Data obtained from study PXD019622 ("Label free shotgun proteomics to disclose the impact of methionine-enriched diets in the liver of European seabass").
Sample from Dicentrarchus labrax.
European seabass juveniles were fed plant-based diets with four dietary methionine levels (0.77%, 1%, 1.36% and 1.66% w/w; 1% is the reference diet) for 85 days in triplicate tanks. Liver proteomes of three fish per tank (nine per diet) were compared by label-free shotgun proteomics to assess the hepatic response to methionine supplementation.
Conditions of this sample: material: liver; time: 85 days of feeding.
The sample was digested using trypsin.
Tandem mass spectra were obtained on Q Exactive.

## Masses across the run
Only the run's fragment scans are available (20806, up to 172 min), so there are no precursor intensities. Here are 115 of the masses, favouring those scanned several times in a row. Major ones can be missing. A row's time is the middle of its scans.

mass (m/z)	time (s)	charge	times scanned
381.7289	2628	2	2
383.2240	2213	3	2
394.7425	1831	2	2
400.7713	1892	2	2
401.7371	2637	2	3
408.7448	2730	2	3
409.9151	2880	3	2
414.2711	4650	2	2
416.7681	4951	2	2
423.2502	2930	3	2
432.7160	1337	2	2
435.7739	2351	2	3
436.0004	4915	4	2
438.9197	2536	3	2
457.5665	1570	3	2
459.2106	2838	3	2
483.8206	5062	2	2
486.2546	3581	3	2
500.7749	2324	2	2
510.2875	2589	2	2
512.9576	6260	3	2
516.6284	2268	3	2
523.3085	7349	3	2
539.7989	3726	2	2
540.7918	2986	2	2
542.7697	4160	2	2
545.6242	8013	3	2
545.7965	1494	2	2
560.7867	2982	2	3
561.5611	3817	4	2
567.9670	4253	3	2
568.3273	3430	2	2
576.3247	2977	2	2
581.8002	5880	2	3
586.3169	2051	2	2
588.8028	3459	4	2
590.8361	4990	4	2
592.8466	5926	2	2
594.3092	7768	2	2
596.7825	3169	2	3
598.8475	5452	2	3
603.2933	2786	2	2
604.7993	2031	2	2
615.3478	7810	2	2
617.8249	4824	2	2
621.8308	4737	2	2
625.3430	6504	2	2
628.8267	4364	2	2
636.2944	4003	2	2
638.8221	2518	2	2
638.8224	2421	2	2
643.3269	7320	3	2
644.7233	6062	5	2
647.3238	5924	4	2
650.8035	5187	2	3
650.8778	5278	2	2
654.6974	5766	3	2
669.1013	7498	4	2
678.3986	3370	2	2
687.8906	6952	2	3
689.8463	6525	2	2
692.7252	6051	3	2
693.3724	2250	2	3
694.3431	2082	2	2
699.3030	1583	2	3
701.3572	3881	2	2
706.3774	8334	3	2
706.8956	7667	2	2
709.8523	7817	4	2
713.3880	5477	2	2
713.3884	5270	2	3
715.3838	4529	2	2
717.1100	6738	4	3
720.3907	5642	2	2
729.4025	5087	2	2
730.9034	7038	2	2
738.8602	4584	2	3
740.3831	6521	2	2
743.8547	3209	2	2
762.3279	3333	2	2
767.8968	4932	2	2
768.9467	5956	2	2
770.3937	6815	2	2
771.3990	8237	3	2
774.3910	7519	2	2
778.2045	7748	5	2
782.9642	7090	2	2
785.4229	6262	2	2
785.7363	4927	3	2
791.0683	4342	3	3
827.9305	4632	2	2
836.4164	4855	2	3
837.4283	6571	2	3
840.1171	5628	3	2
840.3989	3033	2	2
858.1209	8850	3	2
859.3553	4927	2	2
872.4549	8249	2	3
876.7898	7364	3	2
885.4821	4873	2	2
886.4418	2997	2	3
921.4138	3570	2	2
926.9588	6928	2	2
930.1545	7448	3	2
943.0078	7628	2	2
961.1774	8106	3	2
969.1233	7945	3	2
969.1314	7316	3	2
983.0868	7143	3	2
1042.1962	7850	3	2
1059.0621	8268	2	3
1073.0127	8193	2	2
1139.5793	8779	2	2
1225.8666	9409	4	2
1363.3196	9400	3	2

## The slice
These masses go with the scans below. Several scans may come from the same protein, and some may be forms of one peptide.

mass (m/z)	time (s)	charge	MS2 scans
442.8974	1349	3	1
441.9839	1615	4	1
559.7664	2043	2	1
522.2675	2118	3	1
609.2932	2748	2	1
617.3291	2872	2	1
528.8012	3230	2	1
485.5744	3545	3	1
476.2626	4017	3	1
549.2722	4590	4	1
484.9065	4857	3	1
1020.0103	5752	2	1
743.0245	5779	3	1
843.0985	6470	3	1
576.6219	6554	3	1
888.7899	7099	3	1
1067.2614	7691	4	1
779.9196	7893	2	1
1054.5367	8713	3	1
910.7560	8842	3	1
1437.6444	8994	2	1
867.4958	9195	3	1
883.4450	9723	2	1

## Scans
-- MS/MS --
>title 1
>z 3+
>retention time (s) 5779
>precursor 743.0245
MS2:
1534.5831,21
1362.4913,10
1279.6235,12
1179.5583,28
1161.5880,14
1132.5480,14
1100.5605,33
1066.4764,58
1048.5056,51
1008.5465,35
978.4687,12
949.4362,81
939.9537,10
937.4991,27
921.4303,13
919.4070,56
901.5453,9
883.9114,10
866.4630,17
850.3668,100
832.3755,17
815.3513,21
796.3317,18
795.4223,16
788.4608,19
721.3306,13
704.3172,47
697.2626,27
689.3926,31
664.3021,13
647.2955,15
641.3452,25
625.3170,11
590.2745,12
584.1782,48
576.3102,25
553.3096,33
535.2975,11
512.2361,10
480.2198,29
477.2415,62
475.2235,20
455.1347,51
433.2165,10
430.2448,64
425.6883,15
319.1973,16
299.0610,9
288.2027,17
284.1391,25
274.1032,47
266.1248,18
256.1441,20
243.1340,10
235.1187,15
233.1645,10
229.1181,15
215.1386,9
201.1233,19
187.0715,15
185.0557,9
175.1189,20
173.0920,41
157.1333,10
Interpreted peaks: {"y3 +PWK": 430.24, "y4 +C[+57.0215]": 590.27, "y5 +G": 647.30, "y6 +G": 704.32, "y7 +Q": 832.38, "y8 +S": 919.41, "y9 +F": 1066.48, "y10 +L": 1179.56, "b2 +HQ": 266.12, "b4 +VD": 480.22, "b6 +PS": 664.30, "b7 +G": 721.33, "b8 +E": 850.37, "b8++": 425.69, "b9 +V": 949.44, "b9++": 475.22, "b10 +V": 1048.51, "b11 +L": 1161.59, "y7-NH3": 815.35, "internal GE": 187.07, "internal EV-CO": 201.12, "internal EV": 229.12, "internal PW-CO": 256.14, "internal SGE": 274.10, "internal PW": 284.14}
Likeliest peptide: HQVDPSGEVVLFSQGGC[+57.0215]PWK, probability 0.99
Protein: Uncharacterized protein (myg1, A0A8C4F4U6)

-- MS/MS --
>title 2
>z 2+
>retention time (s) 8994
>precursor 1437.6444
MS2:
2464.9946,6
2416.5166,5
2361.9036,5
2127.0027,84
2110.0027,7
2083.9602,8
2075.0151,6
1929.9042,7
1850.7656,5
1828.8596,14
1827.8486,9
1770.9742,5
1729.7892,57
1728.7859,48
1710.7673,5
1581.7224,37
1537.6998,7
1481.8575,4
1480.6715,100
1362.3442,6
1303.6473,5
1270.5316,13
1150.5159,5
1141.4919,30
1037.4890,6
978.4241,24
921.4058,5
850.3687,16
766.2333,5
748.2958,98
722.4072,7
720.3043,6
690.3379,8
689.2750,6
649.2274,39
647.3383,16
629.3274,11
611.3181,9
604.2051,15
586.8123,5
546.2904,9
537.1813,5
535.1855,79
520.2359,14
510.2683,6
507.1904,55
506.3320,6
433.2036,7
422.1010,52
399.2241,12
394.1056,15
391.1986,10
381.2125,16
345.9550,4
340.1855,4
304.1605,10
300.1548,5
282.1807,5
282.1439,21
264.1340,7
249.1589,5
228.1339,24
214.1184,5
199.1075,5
Interpreted peaks: {"y2 +ER": 304.16, "y3 +E": 433.20, "y4 +S": 520.24, "y6 +GL": 690.34, "y7 +C[+57.0215]": 850.37, "y8 +A": 921.41, "y9 +G": 978.42, "y10 +Y": 1141.49, "y11 +E": 1270.53, "y13 +PL": 1480.67, "y14 +T": 1581.72, "y15 +F": 1728.79, "y16 +V": 1827.85, "y19 +PTT": 2127.00, "b3 +C[+39.9949]DY": 422.10, "b4 +I": 535.19, "b5 +N": 649.23, "b6 +V": 748.30, "y15-H2O": 1710.77, "a3": 394.11, "a4": 507.19, "a6": 720.30, "internal PT": 199.11, "internal NV": 214.12, "internal IN": 228.13, "internal PTT-H2O": 282.14, "internal PTT": 300.15, "internal PLE": 340.19, "internal YIN": 391.20, "internal VPTT": 399.22, "internal PTTVF": 546.29, "internal PTTVFT": 647.34, "y15 isotope": 1729.79, "y16 isotope": 1828.86}
Likeliest peptide: C[+39.9949]DYINVPTTVFTPLEYGAC[+57.0215]GLSEER, probability 0.40; else other, probability 0.60
Protein: thioredoxin-disulfide reductase (NADPH) (A0A8C4EY79), if the peptide is right

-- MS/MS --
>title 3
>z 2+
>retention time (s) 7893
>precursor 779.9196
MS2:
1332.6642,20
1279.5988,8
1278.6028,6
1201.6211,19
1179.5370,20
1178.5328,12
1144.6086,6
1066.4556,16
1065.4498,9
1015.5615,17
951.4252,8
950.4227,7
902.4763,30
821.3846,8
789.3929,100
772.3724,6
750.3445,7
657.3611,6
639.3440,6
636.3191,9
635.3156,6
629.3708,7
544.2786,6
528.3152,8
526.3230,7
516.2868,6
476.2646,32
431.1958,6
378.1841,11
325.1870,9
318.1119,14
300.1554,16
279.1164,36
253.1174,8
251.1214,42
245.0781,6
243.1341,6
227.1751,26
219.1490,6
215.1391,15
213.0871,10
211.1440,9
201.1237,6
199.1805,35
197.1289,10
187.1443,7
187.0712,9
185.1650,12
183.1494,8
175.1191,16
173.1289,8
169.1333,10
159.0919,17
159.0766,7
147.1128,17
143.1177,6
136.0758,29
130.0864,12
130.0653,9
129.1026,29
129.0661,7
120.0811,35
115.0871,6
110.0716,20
Interpreted peaks: {"y1 +R": 175.12, "y4 +GMI": 476.26, "y7 +PTD": 789.39, "y8 +L": 902.48, "y9 +L": 1015.56, "y10 +E": 1144.61, "y11 +G": 1201.62, "y12 +M": 1332.66, "b2 +LL": 227.18, "b5 +MGE": 544.28, "b6 +L": 657.36, "y7-NH3": 772.37, "a2": 199.18, "a5": 516.29, "a6": 629.37, "internal GEL": 300.16, "internal MGE": 318.11, "internal LMGE": 431.20}
Likeliest peptide: LLMGELLPTDGMIR, probability 0.99
Protein: ATP-binding cassette sub-family F member 2 (abcf2b, A0A8C4GMJ8)
Probably co-isolated: MFVLDEADEMLSR, charge 2, m/z 778.36; its peaks: b2 279.12, b3 378.18, y5 635.32, y6 750.34, y7 821.38, y8 950.42, y9 1065.45, y10 1178.53

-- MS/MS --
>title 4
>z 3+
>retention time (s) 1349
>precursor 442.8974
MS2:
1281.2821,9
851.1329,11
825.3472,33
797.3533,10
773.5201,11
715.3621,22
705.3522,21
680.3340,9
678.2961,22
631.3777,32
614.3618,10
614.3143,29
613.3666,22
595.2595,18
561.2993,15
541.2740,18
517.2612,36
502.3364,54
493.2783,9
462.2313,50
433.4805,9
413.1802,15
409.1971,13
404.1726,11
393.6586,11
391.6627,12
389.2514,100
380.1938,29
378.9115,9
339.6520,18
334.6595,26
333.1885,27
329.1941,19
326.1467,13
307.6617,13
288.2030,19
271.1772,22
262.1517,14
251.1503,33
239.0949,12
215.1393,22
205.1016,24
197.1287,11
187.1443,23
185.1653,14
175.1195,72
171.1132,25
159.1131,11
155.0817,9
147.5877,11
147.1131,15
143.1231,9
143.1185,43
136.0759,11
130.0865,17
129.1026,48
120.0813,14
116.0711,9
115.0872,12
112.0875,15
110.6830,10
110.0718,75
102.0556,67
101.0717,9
Interpreted peaks: {"y1 +R": 175.12, "y2 +L": 288.20, "y3 +T": 389.25, "y4 +I": 502.34, "y5 +E": 631.38, "y9++": 517.26, "b2++ +HR": 147.59, "b3 +D": 409.20, "b3++": 205.10, "b5 +EG": 595.26, "b7 +TE": 825.35, "b7++": 413.18, "y2-NH3": 271.18, "y5-H2O": 613.37, "b6-H2O": 678.30, "b6-H2O++": 339.65, "b7-H2O++": 404.17, "a7": 797.35, "internal IT-CO": 187.14, "internal IT-H2O": 197.13, "internal IT": 215.14, "immonium E": 102.06, "immonium H": 110.07, "immonium R-NH3": 112.09}
Likeliest peptide: HRDEGTEITLR, probability 0.99
Protein: Vitamin K-dependent protein C (proca, A0A8P4KGN8)

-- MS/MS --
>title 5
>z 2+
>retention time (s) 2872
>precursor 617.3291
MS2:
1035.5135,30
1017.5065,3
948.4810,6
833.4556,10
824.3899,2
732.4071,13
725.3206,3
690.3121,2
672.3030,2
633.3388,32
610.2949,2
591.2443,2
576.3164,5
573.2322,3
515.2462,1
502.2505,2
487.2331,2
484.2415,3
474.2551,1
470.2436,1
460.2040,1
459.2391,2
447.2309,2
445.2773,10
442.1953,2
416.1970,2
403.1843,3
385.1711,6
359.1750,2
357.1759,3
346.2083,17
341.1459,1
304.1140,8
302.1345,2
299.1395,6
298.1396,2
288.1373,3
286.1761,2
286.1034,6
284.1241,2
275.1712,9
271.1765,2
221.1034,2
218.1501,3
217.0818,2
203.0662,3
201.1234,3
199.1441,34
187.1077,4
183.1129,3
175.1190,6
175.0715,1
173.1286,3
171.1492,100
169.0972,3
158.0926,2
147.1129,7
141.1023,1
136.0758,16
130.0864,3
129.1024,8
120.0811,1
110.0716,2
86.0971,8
Interpreted peaks: {"y1 +K": 147.11, "y2 +A": 218.15, "y3 +G": 275.17, "y4 +A": 346.21, "y5 +V": 445.28, "y6 +M": 576.32, "y7 +G": 633.34, "y8 +V": 732.41, "y9 +T": 833.46, "y10 +D": 948.48, "y11 +S": 1035.51, "b2 +VV": 199.14, "b3 +S": 286.18, "b5 +DT": 502.25, "y1-H2O": 129.10, "y1-NH3": 130.09, "y2-NH3": 201.12, "y11-H2O": 1017.51, "b5-H2O": 484.24, "a2": 171.15, "a5": 474.26, "internal VS-H2O": 169.10, "internal SD-CO": 175.07, "internal VS": 187.11, "internal SD": 203.07, "internal DT": 217.08, "internal VSD-H2O": 284.12, "internal SDT-H2O": 286.10, "internal VGM": 288.14, "internal VSD": 302.13, "internal SDT": 304.11, "internal GMVA": 359.18, "internal VSDT": 403.18}
Likeliest peptide: VVSDTVGMVAGAK, probability 0.99
Protein: Perilipin (plin3, A0A8P4KHG9)

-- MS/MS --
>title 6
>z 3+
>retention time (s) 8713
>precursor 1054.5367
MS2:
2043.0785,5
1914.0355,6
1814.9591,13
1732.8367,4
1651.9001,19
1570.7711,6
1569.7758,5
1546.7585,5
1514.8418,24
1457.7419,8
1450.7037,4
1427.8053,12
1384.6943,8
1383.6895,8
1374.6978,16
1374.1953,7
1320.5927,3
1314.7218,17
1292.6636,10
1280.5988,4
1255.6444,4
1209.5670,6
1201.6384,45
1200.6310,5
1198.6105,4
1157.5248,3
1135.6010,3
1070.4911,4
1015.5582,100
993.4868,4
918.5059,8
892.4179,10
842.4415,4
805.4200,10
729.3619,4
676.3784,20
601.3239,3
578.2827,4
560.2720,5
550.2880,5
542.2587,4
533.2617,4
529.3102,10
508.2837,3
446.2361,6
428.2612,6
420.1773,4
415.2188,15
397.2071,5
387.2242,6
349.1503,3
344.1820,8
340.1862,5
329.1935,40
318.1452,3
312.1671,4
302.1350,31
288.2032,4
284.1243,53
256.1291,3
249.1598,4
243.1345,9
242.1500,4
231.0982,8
Interpreted peaks: {"y3 +PGR": 329.19, "y4 +V": 428.26, "y5 +T": 529.31, "y6 +F": 676.38, "y7 +E": 805.42, "y8 +L": 918.51, "y9 +P": 1015.56, "y9++": 508.28, "y10 +W": 1201.64, "y10++": 601.32, "y11 +L": 1314.72, "y12 +L": 1427.81, "y13 +S": 1514.84, "y14 +H": 1651.90, "y15 +Y": 1814.96, "y16 +V": 1914.04, "y17 +E": 2043.08, "y19++ +NI": 1135.60, "y22++ +GQE": 1292.66, "y23++ +Y": 1374.20, "b3 +ATE": 302.14, "b4 +L": 415.22, "b5 +Y": 578.28, "y3-NH3": 312.17, "y21-NH3++": 1255.64, "b3-H2O": 284.12, "b4-H2O": 397.21, "b5-H2O": 560.27, "a4": 387.22, "a5": 550.29, "internal TE": 231.10, "internal EL": 243.13, "internal PLE": 340.19, "internal TEL": 344.18, "internal YGQ": 349.15, "y23++ isotope": 1374.70}
Likeliest peptide: ATELYGQENIEVYHSLLWPLEFTVPGR, probability 0.99
Protein: thioredoxin-disulfide reductase (NADPH) (A0A8C4EY79)

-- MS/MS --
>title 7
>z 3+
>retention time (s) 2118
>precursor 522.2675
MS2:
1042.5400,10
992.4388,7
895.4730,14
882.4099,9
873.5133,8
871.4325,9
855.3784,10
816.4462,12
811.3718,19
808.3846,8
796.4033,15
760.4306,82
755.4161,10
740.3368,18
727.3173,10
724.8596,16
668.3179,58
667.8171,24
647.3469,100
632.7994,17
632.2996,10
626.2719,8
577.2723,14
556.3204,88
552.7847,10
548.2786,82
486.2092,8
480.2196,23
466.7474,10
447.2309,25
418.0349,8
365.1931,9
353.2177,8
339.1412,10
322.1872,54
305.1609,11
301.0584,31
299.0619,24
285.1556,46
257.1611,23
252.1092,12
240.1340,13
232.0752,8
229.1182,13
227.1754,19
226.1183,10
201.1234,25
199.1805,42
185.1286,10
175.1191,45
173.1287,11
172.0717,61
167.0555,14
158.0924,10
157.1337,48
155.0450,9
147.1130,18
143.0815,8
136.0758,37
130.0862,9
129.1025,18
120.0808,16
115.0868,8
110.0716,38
Interpreted peaks: {"y1 +K": 147.11, "y8": 796.40, "y9 +V": 895.47, "y10 +F": 1042.54, "b2 +AI": 185.13, "y1-H2O": 129.10, "y1-NH3": 130.09, "a2": 157.13, "immonium H": 110.07, "immonium F": 120.08}
Likeliest peptide: AISNHFVSSTSSSLK, probability 0.90
Protein: Core histone macro-H2A (LOC127376831, A0A8C4EBR7)

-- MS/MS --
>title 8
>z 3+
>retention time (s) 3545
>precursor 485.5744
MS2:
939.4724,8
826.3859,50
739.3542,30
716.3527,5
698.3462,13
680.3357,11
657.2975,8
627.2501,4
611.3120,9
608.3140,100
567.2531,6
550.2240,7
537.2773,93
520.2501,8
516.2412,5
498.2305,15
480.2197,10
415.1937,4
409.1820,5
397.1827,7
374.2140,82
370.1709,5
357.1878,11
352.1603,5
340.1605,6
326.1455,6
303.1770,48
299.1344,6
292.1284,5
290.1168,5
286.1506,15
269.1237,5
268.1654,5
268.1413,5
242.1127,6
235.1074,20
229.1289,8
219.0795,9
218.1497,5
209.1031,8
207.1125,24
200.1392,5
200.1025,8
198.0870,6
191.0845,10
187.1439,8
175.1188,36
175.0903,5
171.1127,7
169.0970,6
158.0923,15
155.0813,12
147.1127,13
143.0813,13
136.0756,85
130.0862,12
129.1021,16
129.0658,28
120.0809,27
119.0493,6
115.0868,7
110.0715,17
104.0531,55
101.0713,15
Interpreted peaks: -
Likeliest peptide: unassigned

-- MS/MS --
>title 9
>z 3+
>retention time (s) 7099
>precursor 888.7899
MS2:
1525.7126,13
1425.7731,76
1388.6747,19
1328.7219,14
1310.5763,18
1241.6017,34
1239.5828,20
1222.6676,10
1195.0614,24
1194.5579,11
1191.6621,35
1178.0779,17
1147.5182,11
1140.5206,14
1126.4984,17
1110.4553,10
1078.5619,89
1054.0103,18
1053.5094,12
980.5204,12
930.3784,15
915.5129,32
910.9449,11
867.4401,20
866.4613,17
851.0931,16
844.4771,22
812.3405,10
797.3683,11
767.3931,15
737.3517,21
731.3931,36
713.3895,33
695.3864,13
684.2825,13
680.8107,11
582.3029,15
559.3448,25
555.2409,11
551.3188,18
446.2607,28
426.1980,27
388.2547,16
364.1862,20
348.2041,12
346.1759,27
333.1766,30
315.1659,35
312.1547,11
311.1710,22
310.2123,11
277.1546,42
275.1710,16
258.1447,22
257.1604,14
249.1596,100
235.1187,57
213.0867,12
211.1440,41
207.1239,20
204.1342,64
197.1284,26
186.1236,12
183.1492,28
Interpreted peaks: {"y2 +GK": 204.13, "y3 +E": 333.18, "y4 +L": 446.26, "y5 +I": 559.34, "y7 +GD": 731.39, "y8 +I": 844.48, "y9 +A": 915.51, "y11 +IY": 1191.66, "y12 +H": 1328.72, "y13 +P": 1425.77, "y13++": 713.39, "y21++": 1178.08, "y23+++ +PV": 851.09, "b2 +IP": 211.14, "b3 +V": 310.21, "b7": 797.37, "b10 +QTN": 1140.52, "b11 +V": 1239.58, "b13++ +PH": 737.35, "b16++ +IYA": 910.94, "b19++ +IGD": 1053.51, "y2-H2O": 186.12, "y3-H2O": 315.17, "a2": 183.15, "internal PV": 197.13, "internal PH-CO": 207.12, "internal PH": 235.12, "internal IY-CO": 249.16, "internal IY": 277.15, "internal PVN": 311.17, "internal PHI": 348.20, "internal PVND": 426.20, "internal PVNDE": 555.24, "internal PHIYA": 582.30, "internal PVNDEE": 684.28, "internal PHIYAI": 695.39, "b19++ isotope": 1054.01}
Likeliest peptide: IPVNDEEQTNVPHIYAIGDILEGK, probability 0.99
Protein: thioredoxin-disulfide reductase (NADPH) (A0A8C4EY79)

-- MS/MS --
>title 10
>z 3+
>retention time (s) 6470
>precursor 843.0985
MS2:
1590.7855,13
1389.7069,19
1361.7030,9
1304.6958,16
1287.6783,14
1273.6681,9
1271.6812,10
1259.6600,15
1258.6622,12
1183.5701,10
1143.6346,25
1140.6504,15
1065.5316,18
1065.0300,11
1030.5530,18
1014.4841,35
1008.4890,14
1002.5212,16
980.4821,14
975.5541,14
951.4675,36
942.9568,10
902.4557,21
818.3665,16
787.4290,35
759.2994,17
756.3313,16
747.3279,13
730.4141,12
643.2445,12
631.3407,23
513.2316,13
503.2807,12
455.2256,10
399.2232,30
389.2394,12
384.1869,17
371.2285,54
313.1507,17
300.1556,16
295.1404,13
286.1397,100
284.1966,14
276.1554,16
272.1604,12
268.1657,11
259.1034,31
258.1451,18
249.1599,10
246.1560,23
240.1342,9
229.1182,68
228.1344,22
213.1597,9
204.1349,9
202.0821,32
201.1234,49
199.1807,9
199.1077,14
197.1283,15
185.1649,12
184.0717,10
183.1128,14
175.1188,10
Interpreted peaks: {"y2 +EK": 276.16, "y3 +L": 389.24, "y6 +GNA": 631.34, "y7 +V": 730.41, "y8 +G": 787.43, "y9 +D": 902.46, "y10 +K": 1030.55, "y11 +L": 1143.63, "y12 +D": 1258.66, "y13 +M": 1389.71, "y18++": 951.47, "y19++ +N": 1008.49, "y20++ +I": 1065.03, "b2 +VE": 229.12, "b3 +G": 286.14, "b4 +I": 399.22, "y3-H2O": 371.23, "y18-NH3++": 942.96, "a2": 201.12, "a3": 258.15, "internal PT": 199.11, "internal IN": 228.13, "internal GII": 284.20, "internal NPT-H2O": 295.14, "internal EGI": 300.16, "internal NPT": 313.15, "internal PTNA": 384.19, "internal PTNAE": 513.23, "y20++ isotope": 1065.53, "y12 isotope": 1259.66}
Likeliest peptide: VEGIINPTNAEMDLKDGVGNALEK, probability 0.99
Protein: Core histone macro-H2A (LOC127376831, A0A8C4EBR7)
Probably co-isolated: FNDEHIPDSPFIVPVASPSDDAR, charge 3, m/z 842.41; its peaks: y1 175.12, y2 246.16, b5 643.24, y7 747.33, b6 756.33, y8 818.37, y10 1014.48

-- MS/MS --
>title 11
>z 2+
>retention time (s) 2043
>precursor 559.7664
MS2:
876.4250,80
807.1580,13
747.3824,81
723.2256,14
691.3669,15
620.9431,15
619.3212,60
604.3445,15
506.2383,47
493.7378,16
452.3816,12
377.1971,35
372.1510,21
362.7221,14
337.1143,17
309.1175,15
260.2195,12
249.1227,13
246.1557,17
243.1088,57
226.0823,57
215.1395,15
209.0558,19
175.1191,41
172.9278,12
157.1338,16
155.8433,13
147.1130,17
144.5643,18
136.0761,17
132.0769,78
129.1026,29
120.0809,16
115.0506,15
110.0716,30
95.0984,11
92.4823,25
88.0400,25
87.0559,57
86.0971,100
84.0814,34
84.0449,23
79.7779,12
Interpreted peaks: {"y1 +R": 175.12, "y2 +A": 246.16, "y3 +M": 377.20, "y4 +E": 506.24, "y5 +L": 619.32, "y7 +GA": 747.38, "y8 +E": 876.43, "b2 +NQ": 243.11, "b3 +E": 372.15, "y9-H2O++": 493.74, "b2-NH3": 226.08, "a1": 87.06, "immonium E-H2O": 84.04, "immonium L/I": 86.10}
Likeliest peptide: NQEGALEMAR, probability 0.99
Protein: Uncharacterized protein (myg1, A0A8C4F4U6)

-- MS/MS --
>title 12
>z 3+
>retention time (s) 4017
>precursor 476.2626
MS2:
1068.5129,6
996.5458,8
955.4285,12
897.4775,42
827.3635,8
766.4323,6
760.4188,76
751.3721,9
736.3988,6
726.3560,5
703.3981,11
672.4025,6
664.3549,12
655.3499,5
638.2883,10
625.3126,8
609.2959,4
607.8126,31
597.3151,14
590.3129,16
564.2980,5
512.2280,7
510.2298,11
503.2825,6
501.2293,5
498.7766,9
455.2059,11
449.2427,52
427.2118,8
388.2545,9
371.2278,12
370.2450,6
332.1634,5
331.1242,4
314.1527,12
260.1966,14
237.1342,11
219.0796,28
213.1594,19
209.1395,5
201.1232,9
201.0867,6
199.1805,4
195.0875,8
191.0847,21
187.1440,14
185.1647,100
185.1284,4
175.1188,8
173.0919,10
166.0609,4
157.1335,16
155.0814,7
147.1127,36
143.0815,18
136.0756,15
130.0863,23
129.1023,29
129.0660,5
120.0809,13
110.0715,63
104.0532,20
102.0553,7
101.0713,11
Interpreted peaks: {"y1 +K": 147.11, "y2 +L": 260.20, "y3 +Q": 388.25, "y4 +D": 503.28, "y5 +S": 590.31, "y6 +L": 703.40, "y7 +G": 760.42, "y8 +H": 897.48, "y8++": 449.24, "y9 +V": 996.55, "y9++": 498.78, "y10++ +M": 564.30, "y11++ +S": 607.81, "y12++ +L": 664.35, "b2 +VL": 213.16, "y1-H2O": 129.10, "y1-NH3": 130.09, "y3-H2O": 370.25, "y3-NH3": 371.23, "y12-H2O++": 655.35, "a2": 185.16, "internal SM-CO": 191.08, "internal HG": 195.09, "internal LS": 201.12, "internal VH-CO": 209.14, "internal SM": 219.08, "internal VH": 237.13, "internal LSM-H2O": 314.15, "internal SDQ": 331.12, "internal LSM": 332.16, "internal SMVH": 455.21, "immonium Q": 101.07, "immonium M": 104.05, "immonium H": 110.07}
Likeliest peptide: VLSMVHGLSDQLK, probability 0.99
Protein: Perilipin (plin3, A0A8P4KHG9)

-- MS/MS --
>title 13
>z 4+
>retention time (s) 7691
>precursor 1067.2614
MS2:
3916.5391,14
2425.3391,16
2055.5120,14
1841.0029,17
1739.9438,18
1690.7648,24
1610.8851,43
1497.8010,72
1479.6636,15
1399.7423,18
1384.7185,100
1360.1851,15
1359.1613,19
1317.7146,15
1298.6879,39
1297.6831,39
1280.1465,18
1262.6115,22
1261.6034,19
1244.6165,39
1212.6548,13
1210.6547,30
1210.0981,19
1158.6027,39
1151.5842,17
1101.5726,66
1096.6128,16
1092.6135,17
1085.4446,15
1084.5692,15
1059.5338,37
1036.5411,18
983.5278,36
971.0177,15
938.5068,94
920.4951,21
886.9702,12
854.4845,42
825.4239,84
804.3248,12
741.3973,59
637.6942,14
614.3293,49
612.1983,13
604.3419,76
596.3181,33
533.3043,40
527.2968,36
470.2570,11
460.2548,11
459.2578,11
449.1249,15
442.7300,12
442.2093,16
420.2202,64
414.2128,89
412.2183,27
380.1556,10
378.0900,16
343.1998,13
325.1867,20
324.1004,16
Interpreted peaks: {"y4": 420.22, "y5 +L": 533.30, "y6 +A": 604.34, "y7 +H": 741.40, "y8 +L": 854.48, "y9 +E": 983.53, "y10 +L": 1096.61, "y11 +N": 1210.65, "y12 +S": 1297.68, "y13 +S": 1384.72, "y14 +I": 1497.80, "y15 +I": 1610.89, "y17++ +TQ": 920.50, "y18++ +T": 971.02, "y19++ +M": 1036.54, "y21++ +TE": 1151.58, "y23++ +AD": 1244.62, "y24++ +A": 1280.15, "y26++ +GT": 1359.16, "b3 +IHY": 414.21, "b4 +I": 527.30, "b5 +S": 614.33, "b7 +PN": 825.42, "b8 +I": 938.51, "b9 +Y": 1101.57, "b10 +C[+57.0215]": 1261.60, "b5-H2O": 596.32, "internal YC[+57.0215]": 324.10, "internal PNI": 325.19, "internal TQI": 343.20, "internal C[+57.0215]C[+57.0215]G": 378.09, "internal ISPN": 412.22, "internal C[+57.0215]C[+57.0215]GA": 449.12, "internal NLEL": 470.26, "b10 isotope": 1262.61, "y12 isotope": 1298.69}
Likeliest peptide: IHYISPNIYC[+57.0215]C[+57.0215]GAGTAADTEMTTQIISSNLELHALSTGR, probability 0.99
Protein: proteasome endopeptidase complex (A0A8C4EYI3)

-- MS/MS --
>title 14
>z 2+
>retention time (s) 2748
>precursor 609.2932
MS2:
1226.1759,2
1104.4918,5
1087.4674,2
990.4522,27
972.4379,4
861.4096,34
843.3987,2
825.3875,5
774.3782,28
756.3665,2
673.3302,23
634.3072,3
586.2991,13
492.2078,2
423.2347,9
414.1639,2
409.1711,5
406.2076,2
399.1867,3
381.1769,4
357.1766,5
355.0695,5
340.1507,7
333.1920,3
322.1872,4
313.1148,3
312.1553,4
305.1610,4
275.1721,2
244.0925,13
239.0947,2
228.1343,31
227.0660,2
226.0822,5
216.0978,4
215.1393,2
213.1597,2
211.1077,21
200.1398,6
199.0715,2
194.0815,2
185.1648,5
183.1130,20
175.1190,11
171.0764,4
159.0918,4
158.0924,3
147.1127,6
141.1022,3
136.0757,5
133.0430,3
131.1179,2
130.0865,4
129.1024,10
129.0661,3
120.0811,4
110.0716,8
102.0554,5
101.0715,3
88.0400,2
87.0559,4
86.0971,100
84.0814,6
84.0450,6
Interpreted peaks: {"y1 +R": 175.12, "y2 +F": 322.19, "y3 +T": 423.23, "y4 +Y": 586.30, "y5 +S": 673.33, "y6 +T": 774.38, "y7 +S": 861.41, "y8 +E": 990.45, "y9 +N": 1104.49, "b2 +LN": 228.13, "b3 +E": 357.18, "y1-NH3": 158.09, "y2-NH3": 305.16, "y3-NH3": 406.21, "y6-H2O": 756.37, "y7-H2O": 843.40, "y8-H2O": 972.44, "y9-NH3": 1087.47, "b2-NH3": 211.11, "b3-NH3": 340.15, "a2": 200.14, "internal NE-CO": 216.10, "internal NE-H2O": 226.08, "internal NE": 244.09, "immonium E-H2O": 84.05, "immonium L/I": 86.10, "immonium N": 87.06, "immonium E": 102.06, "immonium F": 120.08, "immonium Y": 136.08}
Likeliest peptide: LNESTSYTFR, probability 0.99
Protein: Fibronectin type-III domain-containing protein 3A (A0A8C4INW9)

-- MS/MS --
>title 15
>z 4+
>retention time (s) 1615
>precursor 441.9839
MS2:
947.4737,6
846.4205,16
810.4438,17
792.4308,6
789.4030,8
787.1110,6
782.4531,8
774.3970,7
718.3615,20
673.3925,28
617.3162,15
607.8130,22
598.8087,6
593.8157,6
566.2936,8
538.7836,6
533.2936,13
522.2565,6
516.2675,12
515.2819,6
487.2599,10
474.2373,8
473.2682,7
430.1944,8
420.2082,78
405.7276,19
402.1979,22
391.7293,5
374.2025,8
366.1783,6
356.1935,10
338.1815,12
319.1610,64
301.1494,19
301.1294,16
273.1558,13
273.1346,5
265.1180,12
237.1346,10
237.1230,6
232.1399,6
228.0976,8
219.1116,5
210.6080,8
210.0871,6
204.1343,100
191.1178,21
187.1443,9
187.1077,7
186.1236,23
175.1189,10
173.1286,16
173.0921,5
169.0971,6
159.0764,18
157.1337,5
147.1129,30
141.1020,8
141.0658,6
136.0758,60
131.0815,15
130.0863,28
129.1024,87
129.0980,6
Interpreted peaks: {"y1 +K": 147.11, "y2 +G": 204.13, "y3 +N[+0.9840]": 319.16, "y4 +T": 420.21, "y4++": 210.61, "y5 +L": 533.29, "b2 +KG": 186.12, "b3 +S": 273.16, "b4 +T": 374.20, "b5 +V": 473.27, "b7 +TV": 673.39, "b8 +H": 810.44, "b8++": 405.73, "b9++ +Y": 487.26, "b11++ +TG": 566.29, "y1-H2O": 129.10, "y1-NH3": 130.09, "y2-NH3": 187.11, "y3-H2O": 301.15, "y4-H2O": 402.20, "y5-H2O": 515.28, "y5-NH3": 516.27, "y6-NH3": 617.32, "y8-H2O": 774.40, "b2-NH3": 169.10, "b4-H2O": 356.19, "b8-H2O": 792.43, "b12-H2O++": 607.81, "a8": 782.45, "internal TG-CO": 131.08, "internal TG-H2O": 141.07, "internal TG": 159.08, "internal YT-CO": 237.12, "internal VH": 237.13, "internal YT": 265.12, "internal HY-CO": 273.13, "internal HY": 301.13, "internal TVH": 338.18, "immonium Y": 136.08}
Likeliest peptide: KGSTVTVHYTGTLTN[+0.9840]GK, probability 0.99
Protein: peptidylprolyl isomerase (LOC127365409, A0A8P4G2E0)

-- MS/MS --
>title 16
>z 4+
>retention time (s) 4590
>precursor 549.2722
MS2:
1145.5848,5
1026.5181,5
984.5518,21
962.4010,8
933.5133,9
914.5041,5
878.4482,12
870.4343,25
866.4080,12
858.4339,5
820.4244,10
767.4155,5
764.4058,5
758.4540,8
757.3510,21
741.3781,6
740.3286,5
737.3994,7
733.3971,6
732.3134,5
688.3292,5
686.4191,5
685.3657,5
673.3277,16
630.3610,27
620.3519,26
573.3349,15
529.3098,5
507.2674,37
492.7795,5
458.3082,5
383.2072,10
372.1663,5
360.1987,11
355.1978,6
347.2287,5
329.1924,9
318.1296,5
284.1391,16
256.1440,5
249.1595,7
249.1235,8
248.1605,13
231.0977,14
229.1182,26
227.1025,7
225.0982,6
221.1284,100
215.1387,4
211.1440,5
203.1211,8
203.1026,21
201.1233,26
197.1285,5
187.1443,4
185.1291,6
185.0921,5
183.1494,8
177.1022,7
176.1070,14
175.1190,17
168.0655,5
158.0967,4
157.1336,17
Interpreted peaks: {"y2 +TK": 248.16, "y3 +V": 347.23, "y5 +PW": 630.36, "y6 +K": 758.45, "y8 +PE": 984.55, "y8++": 492.78, "y12++": 741.38, "y14++ +SF": 858.43, "b2 +TF": 249.12, "a2": 221.13, "internal TES": 318.13, "internal PEK": 355.20, "internal SFH": 372.17, "internal PWV": 383.21, "internal PEKPWV": 737.40}
Likeliest peptide: TFTESFHSLC[+57.0215]PEKPWVTK, probability 0.90
Protein: Uncharacterized protein (myg1, A0A8C4F4U6)

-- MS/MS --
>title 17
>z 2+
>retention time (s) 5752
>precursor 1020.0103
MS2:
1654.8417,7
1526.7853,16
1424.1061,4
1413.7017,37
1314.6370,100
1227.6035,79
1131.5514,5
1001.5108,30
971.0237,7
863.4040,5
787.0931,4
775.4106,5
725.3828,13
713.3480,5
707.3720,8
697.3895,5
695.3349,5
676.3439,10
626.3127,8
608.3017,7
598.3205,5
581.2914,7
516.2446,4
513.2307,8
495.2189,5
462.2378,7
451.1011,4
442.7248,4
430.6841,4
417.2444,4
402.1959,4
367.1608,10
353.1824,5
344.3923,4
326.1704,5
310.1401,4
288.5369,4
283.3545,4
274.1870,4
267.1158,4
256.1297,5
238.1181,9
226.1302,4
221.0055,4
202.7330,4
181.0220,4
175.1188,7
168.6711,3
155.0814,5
Interpreted peaks: {"y1 +R": 175.12, "y3 +LE": 417.24, "y5 +C[+57.0215]V": 676.34, "y6 +V": 775.41, "y8 +PE": 1001.51, "y10 +PE": 1227.60, "y11 +S": 1314.64, "y12 +V": 1413.70, "y13 +L": 1526.79, "y14 +Q": 1654.84, "b2 +GP": 155.08, "b3 +T": 256.13, "b5 +EQ": 513.23, "b6 +L": 626.31, "b7 +V": 725.38, "b3-H2O": 238.12, "b4-H2O": 367.16, "b5-H2O": 495.22, "b6-H2O": 608.30, "b7-H2O": 707.37, "a6": 598.32, "a7": 697.39, "internal PEV": 326.17}
Likeliest peptide: GPTEQLVSPEPEVC[+57.0215]VLER, probability 0.99
Protein: Protein phosphatase 1B (ppm1bb, A0A8C4IED2)

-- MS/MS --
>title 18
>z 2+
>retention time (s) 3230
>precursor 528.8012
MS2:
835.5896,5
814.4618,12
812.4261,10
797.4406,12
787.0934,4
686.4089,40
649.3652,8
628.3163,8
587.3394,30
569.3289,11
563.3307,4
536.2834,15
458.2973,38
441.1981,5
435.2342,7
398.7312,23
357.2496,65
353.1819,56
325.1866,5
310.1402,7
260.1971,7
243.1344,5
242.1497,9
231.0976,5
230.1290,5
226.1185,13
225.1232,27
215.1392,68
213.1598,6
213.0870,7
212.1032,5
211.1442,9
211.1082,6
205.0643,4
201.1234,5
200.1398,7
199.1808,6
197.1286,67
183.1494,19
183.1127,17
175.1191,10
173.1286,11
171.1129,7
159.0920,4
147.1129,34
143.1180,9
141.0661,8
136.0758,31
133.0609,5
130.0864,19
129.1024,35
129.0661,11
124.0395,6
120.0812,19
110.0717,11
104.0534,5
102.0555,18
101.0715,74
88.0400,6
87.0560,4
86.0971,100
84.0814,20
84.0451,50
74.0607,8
Interpreted peaks: {"y1 +K": 147.11, "y2 +I": 260.20, "y3 +P": 357.25, "y4 +T": 458.30, "y5 +E": 587.34, "y6 +V": 686.41, "y7 +Q": 814.46, "b2 +EL": 243.13, "y1-H2O": 129.10, "y1-NH3": 130.09, "y5-H2O": 569.33, "y7-NH3": 797.44, "y7-H2O++": 398.73, "b2-H2O": 225.12, "b3-H2O": 353.18, "a1": 102.06, "a2": 215.14, "internal PI-CO": 183.15, "internal PI": 211.14, "internal ET-H2O": 213.09, "internal ET": 231.10, "internal LQ": 242.15, "immonium T": 74.06, "immonium E-H2O": 84.05, "immonium K-NH3": 84.08, "immonium L/I": 86.10, "immonium Q": 101.07}
Likeliest peptide: ELQVETPIK, probability 0.99
Protein: Uncharacterized protein (myg1, A0A8C4F4U6)

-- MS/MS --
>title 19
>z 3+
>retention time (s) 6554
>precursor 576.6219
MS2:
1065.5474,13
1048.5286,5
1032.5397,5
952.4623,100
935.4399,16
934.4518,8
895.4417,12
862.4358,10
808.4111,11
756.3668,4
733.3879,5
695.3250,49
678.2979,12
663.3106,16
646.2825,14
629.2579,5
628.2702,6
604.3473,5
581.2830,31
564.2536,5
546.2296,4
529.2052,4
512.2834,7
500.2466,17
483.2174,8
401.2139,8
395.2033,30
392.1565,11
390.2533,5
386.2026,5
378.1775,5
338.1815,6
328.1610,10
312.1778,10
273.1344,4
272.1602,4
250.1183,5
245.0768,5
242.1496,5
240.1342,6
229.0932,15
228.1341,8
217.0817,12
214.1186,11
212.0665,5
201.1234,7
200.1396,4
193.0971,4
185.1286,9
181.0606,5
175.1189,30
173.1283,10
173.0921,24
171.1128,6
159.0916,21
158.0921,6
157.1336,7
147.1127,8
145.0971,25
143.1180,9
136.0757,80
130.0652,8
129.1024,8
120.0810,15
Interpreted peaks: {"y1 +R": 175.12, "y2 +Y": 338.18, "y3 +G": 395.20, "y4 +W": 581.28, "y5 +N": 695.33, "y6 +L": 808.41, "y7 +S": 895.44, "y8 +G": 952.46, "y9 +I": 1065.55, "b2 +TA": 173.09, "b3 +V": 272.16, "b4 +N": 386.20, "b5 +N": 500.25, "b6 +Y": 663.31, "y1-NH3": 158.09, "y3-NH3": 378.18, "y4-NH3": 564.25, "y5-NH3": 678.30, "y8-H2O": 934.45, "y8-NH3": 935.44, "y9-NH3": 1048.53, "b5-NH3": 483.22, "b6-NH3": 646.28, "a2": 145.10, "internal AV-CO": 143.12, "internal AV": 171.11, "internal SL-CO": 173.13, "internal LN-CO": 200.14, "internal SL": 201.12, "internal VN": 214.12, "internal LN": 228.13, "internal NN": 229.09, "internal VNN": 328.16, "internal NNY": 392.16, "immonium Y": 136.08, "immonium W": 159.09}
Likeliest peptide: TAVNNYIGSLNWGYR, probability 0.99
Protein: thioredoxin-disulfide reductase (NADPH) (A0A8C4EY79)

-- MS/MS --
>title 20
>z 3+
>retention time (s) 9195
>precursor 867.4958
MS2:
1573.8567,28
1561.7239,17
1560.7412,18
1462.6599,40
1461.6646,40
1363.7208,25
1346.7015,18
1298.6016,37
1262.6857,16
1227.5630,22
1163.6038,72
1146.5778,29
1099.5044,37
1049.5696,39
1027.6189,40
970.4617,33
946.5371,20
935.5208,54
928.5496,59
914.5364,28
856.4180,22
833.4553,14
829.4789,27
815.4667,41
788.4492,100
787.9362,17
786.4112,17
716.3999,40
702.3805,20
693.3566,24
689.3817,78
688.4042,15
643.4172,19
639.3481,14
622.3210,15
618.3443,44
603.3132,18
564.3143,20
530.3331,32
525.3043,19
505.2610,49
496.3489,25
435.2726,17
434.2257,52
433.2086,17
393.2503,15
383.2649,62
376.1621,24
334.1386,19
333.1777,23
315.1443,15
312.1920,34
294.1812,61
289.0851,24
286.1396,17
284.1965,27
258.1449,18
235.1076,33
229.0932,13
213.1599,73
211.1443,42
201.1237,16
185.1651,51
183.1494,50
Interpreted peaks: {"y3 +GEK": 333.18, "y4 +T": 434.23, "y5 +A": 505.26, "y6 +L": 618.34, "y7 +A": 689.38, "y8 +V": 788.45, "y9 +F": 935.52, "y10 +N": 1049.57, "y11 +N": 1163.60, "y13 +TV": 1363.72, "y15 +PL": 1573.86, "b2 +IV": 213.16, "b4 +IG": 383.26, "b5 +L": 496.35, "b6 +F": 643.42, "b8 +GE": 829.48, "b9 +V": 928.55, "b10 +V": 1027.62, "y2-H2O": 258.14, "y11-NH3": 1146.58, "y13-NH3": 1346.70, "a2": 185.17, "internal PL-CO": 183.15, "internal TV": 201.12, "internal PL": 211.14, "internal NN": 229.09, "internal IGL": 284.20, "internal GEV": 286.14, "internal PLT-H2O": 294.18, "internal PLT": 312.19, "internal FGE": 334.14, "internal NNF": 376.16, "internal FGEV": 433.21, "internal PLTVN": 525.30, "internal PLTVNN": 639.35}
Likeliest peptide: IVIGLFGEVVPLTVNNFVALATGEK, probability 0.99
Protein: Peptidyl-prolyl cis-trans isomerase (ppic, A0A8P4GAT6)

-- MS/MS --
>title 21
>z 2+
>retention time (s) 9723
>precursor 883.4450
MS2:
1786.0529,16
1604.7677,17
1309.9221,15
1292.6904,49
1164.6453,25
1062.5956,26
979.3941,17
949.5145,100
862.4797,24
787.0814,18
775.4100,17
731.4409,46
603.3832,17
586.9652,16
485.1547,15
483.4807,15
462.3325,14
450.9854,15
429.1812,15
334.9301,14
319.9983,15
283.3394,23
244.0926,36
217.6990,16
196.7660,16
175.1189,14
Interpreted peaks: -
Likeliest peptide: no peptide assigned

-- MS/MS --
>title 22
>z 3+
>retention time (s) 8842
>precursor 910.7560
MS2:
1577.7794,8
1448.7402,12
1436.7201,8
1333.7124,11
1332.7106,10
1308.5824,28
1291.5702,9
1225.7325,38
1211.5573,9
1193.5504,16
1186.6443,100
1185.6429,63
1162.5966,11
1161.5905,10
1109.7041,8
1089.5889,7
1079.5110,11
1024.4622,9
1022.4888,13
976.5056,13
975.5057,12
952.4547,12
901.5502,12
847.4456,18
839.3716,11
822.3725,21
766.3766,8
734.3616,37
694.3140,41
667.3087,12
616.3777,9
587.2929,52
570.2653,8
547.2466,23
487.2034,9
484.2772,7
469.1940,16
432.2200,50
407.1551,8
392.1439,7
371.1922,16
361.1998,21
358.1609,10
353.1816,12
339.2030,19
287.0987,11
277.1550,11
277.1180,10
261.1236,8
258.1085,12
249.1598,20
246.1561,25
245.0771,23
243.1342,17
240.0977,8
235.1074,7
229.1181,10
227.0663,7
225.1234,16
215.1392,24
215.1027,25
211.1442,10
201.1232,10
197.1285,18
Interpreted peaks: {"y2 +AR": 246.16, "y4 +GE": 432.22, "y5 +D": 547.25, "y6 +F": 694.31, "y7 +Q": 822.37, "y9 +IS": 1022.49, "y10 +G": 1079.51, "y11 +N": 1193.55, "y12 +D": 1308.58, "b2 +LY": 277.16, "b5 +ENF": 667.31, "b6 +V": 766.38, "b8 +EE": 1024.46, "a2": 249.16, "internal GEA-H2O": 240.10, "internal GEA": 258.11, "internal DNG": 287.10, "internal VEE": 358.16, "internal YEN": 407.16}
Likeliest peptide: LYENFVEEVDAIDNGISQFDGEAR, probability 0.99
Protein: Uncharacterized protein (myg1, A0A8C4F4U6)

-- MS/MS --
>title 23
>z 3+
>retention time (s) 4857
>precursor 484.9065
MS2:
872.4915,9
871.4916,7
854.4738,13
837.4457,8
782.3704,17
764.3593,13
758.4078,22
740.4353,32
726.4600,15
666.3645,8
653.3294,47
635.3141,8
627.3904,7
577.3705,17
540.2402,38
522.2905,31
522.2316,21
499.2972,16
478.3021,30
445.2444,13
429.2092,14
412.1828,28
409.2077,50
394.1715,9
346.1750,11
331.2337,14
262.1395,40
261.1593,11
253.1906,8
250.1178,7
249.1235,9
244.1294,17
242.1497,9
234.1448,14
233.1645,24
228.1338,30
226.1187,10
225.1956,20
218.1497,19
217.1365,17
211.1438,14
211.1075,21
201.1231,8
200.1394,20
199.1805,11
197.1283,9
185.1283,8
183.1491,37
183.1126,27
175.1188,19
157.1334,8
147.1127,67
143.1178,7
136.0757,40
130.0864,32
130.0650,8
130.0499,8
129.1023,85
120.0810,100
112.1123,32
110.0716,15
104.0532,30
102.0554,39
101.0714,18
Interpreted peaks: {"y1 +K": 147.11, "y2 +D": 262.14, "y3 +F": 409.21, "y4 +L": 522.29, "y5 +M": 653.33, "y6 +E": 782.37, "y1-H2O": 129.10, "y1-NH3": 130.09, "y2-H2O": 244.13, "y6-H2O": 764.36, "b4-H2O": 412.18, "b5-H2O": 540.24, "a1": 102.06, "internal GDKQ": 429.21, "immonium Q": 101.07, "immonium M": 104.05, "immonium F": 120.08}
Likeliest peptide: EGDKQLEMLFDK, probability 0.99
Protein: Uncharacterized protein (myg1, A0A8C4F4U6)
Probably co-isolated: LNYVFLAK, charge 2, m/z 484.28; its peaks: y2 218.15, b2 228.13, y3 331.23, y4 478.30, y5 577.37, y6 740.44, y7 854.47

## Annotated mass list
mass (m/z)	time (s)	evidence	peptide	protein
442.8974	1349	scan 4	HRDEGTEITLR	proca
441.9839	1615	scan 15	KGSTVTVHYTGTLTN[+0.9840]GK	peptidylprolyl isomerase (A0A8P4G2E0)
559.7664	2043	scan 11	NQEGALEMAR	myg1
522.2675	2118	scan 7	AISNHFVSSTSSSLK	Core histone macro-H2A (A0A8C4EBR7)
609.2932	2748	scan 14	LNESTSYTFR	Fibronectin type-III domain-containing protein 3A (A0A8C4INW9)
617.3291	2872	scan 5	VVSDTVGMVAGAK	plin3
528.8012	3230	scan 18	ELQVETPIK	myg1
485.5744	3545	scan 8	unassigned	-
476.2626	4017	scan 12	VLSMVHGLSDQLK	plin3
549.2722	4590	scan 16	TFTESFHSLC[+57.0215]PEKPWVTK	myg1
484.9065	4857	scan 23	EGDKQLEMLFDK	myg1
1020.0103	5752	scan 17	GPTEQLVSPEPEVC[+57.0215]VLER	ppm1bb
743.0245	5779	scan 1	HQVDPSGEVVLFSQGGC[+57.0215]PWK	myg1
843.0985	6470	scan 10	VEGIINPTNAEMDLKDGVGNALEK	Core histone macro-H2A (A0A8C4EBR7)
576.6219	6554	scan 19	TAVNNYIGSLNWGYR	thioredoxin-disulfide reductase (NADPH) (A0A8C4EY79)
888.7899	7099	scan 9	IPVNDEEQTNVPHIYAIGDILEGK	thioredoxin-disulfide reductase (NADPH) (A0A8C4EY79)
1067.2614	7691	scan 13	IHYISPNIYC[+57.0215]C[+57.0215]GAGTAADTEMTTQIISSNLELHALSTGR	proteasome endopeptidase complex (A0A8C4EYI3)
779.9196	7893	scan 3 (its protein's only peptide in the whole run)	LLMGELLPTDGMIR	abcf2b (rests on one peptide)
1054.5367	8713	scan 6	ATELYGQENIEVYHSLLWPLEFTVPGR	thioredoxin-disulfide reductase (NADPH) (A0A8C4EY79)
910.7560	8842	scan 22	LYENFVEEVDAIDNGISQFDGEAR	myg1
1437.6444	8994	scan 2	C[+39.9949]DYINVPTTVFTPLEYGAC[+57.0215]GLSEER (only a guess)	thioredoxin-disulfide reductase (NADPH) (A0A8C4EY79), if the peptide is right
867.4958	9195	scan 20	IVIGLFGEVVPLTVNNFVALATGEK	ppic
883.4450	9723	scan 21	unassigned	-

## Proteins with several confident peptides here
- Scans 1, 11, 16, 18, 22 and 23: 6 peptides of Uncharacterized protein (myg1, A0A8C4F4U6). These scans cover residues 133-150, 174-209, 275-294, 303-311 and 375-384 of its 399 residues.
- Scans 5 and 12: 2 peptides of Perilipin (plin3, A0A8P4KHG9). These scans cover residues 117-129 and 309-321 of its 422 residues.
- Scans 6, 9 and 19: 3 peptides of thioredoxin-disulfide reductase (NADPH) (A0A8C4EY79). These scans cover residues 206-220, 419-442 and 493-519 of its 602 residues. Scan 2 may belong here too.
- Scans 7 and 10: 2 peptides of Core histone macro-H2A (LOC127376831, A0A8C4EBR7). These scans cover residues 208-231 and 329-343 of its 368 residues.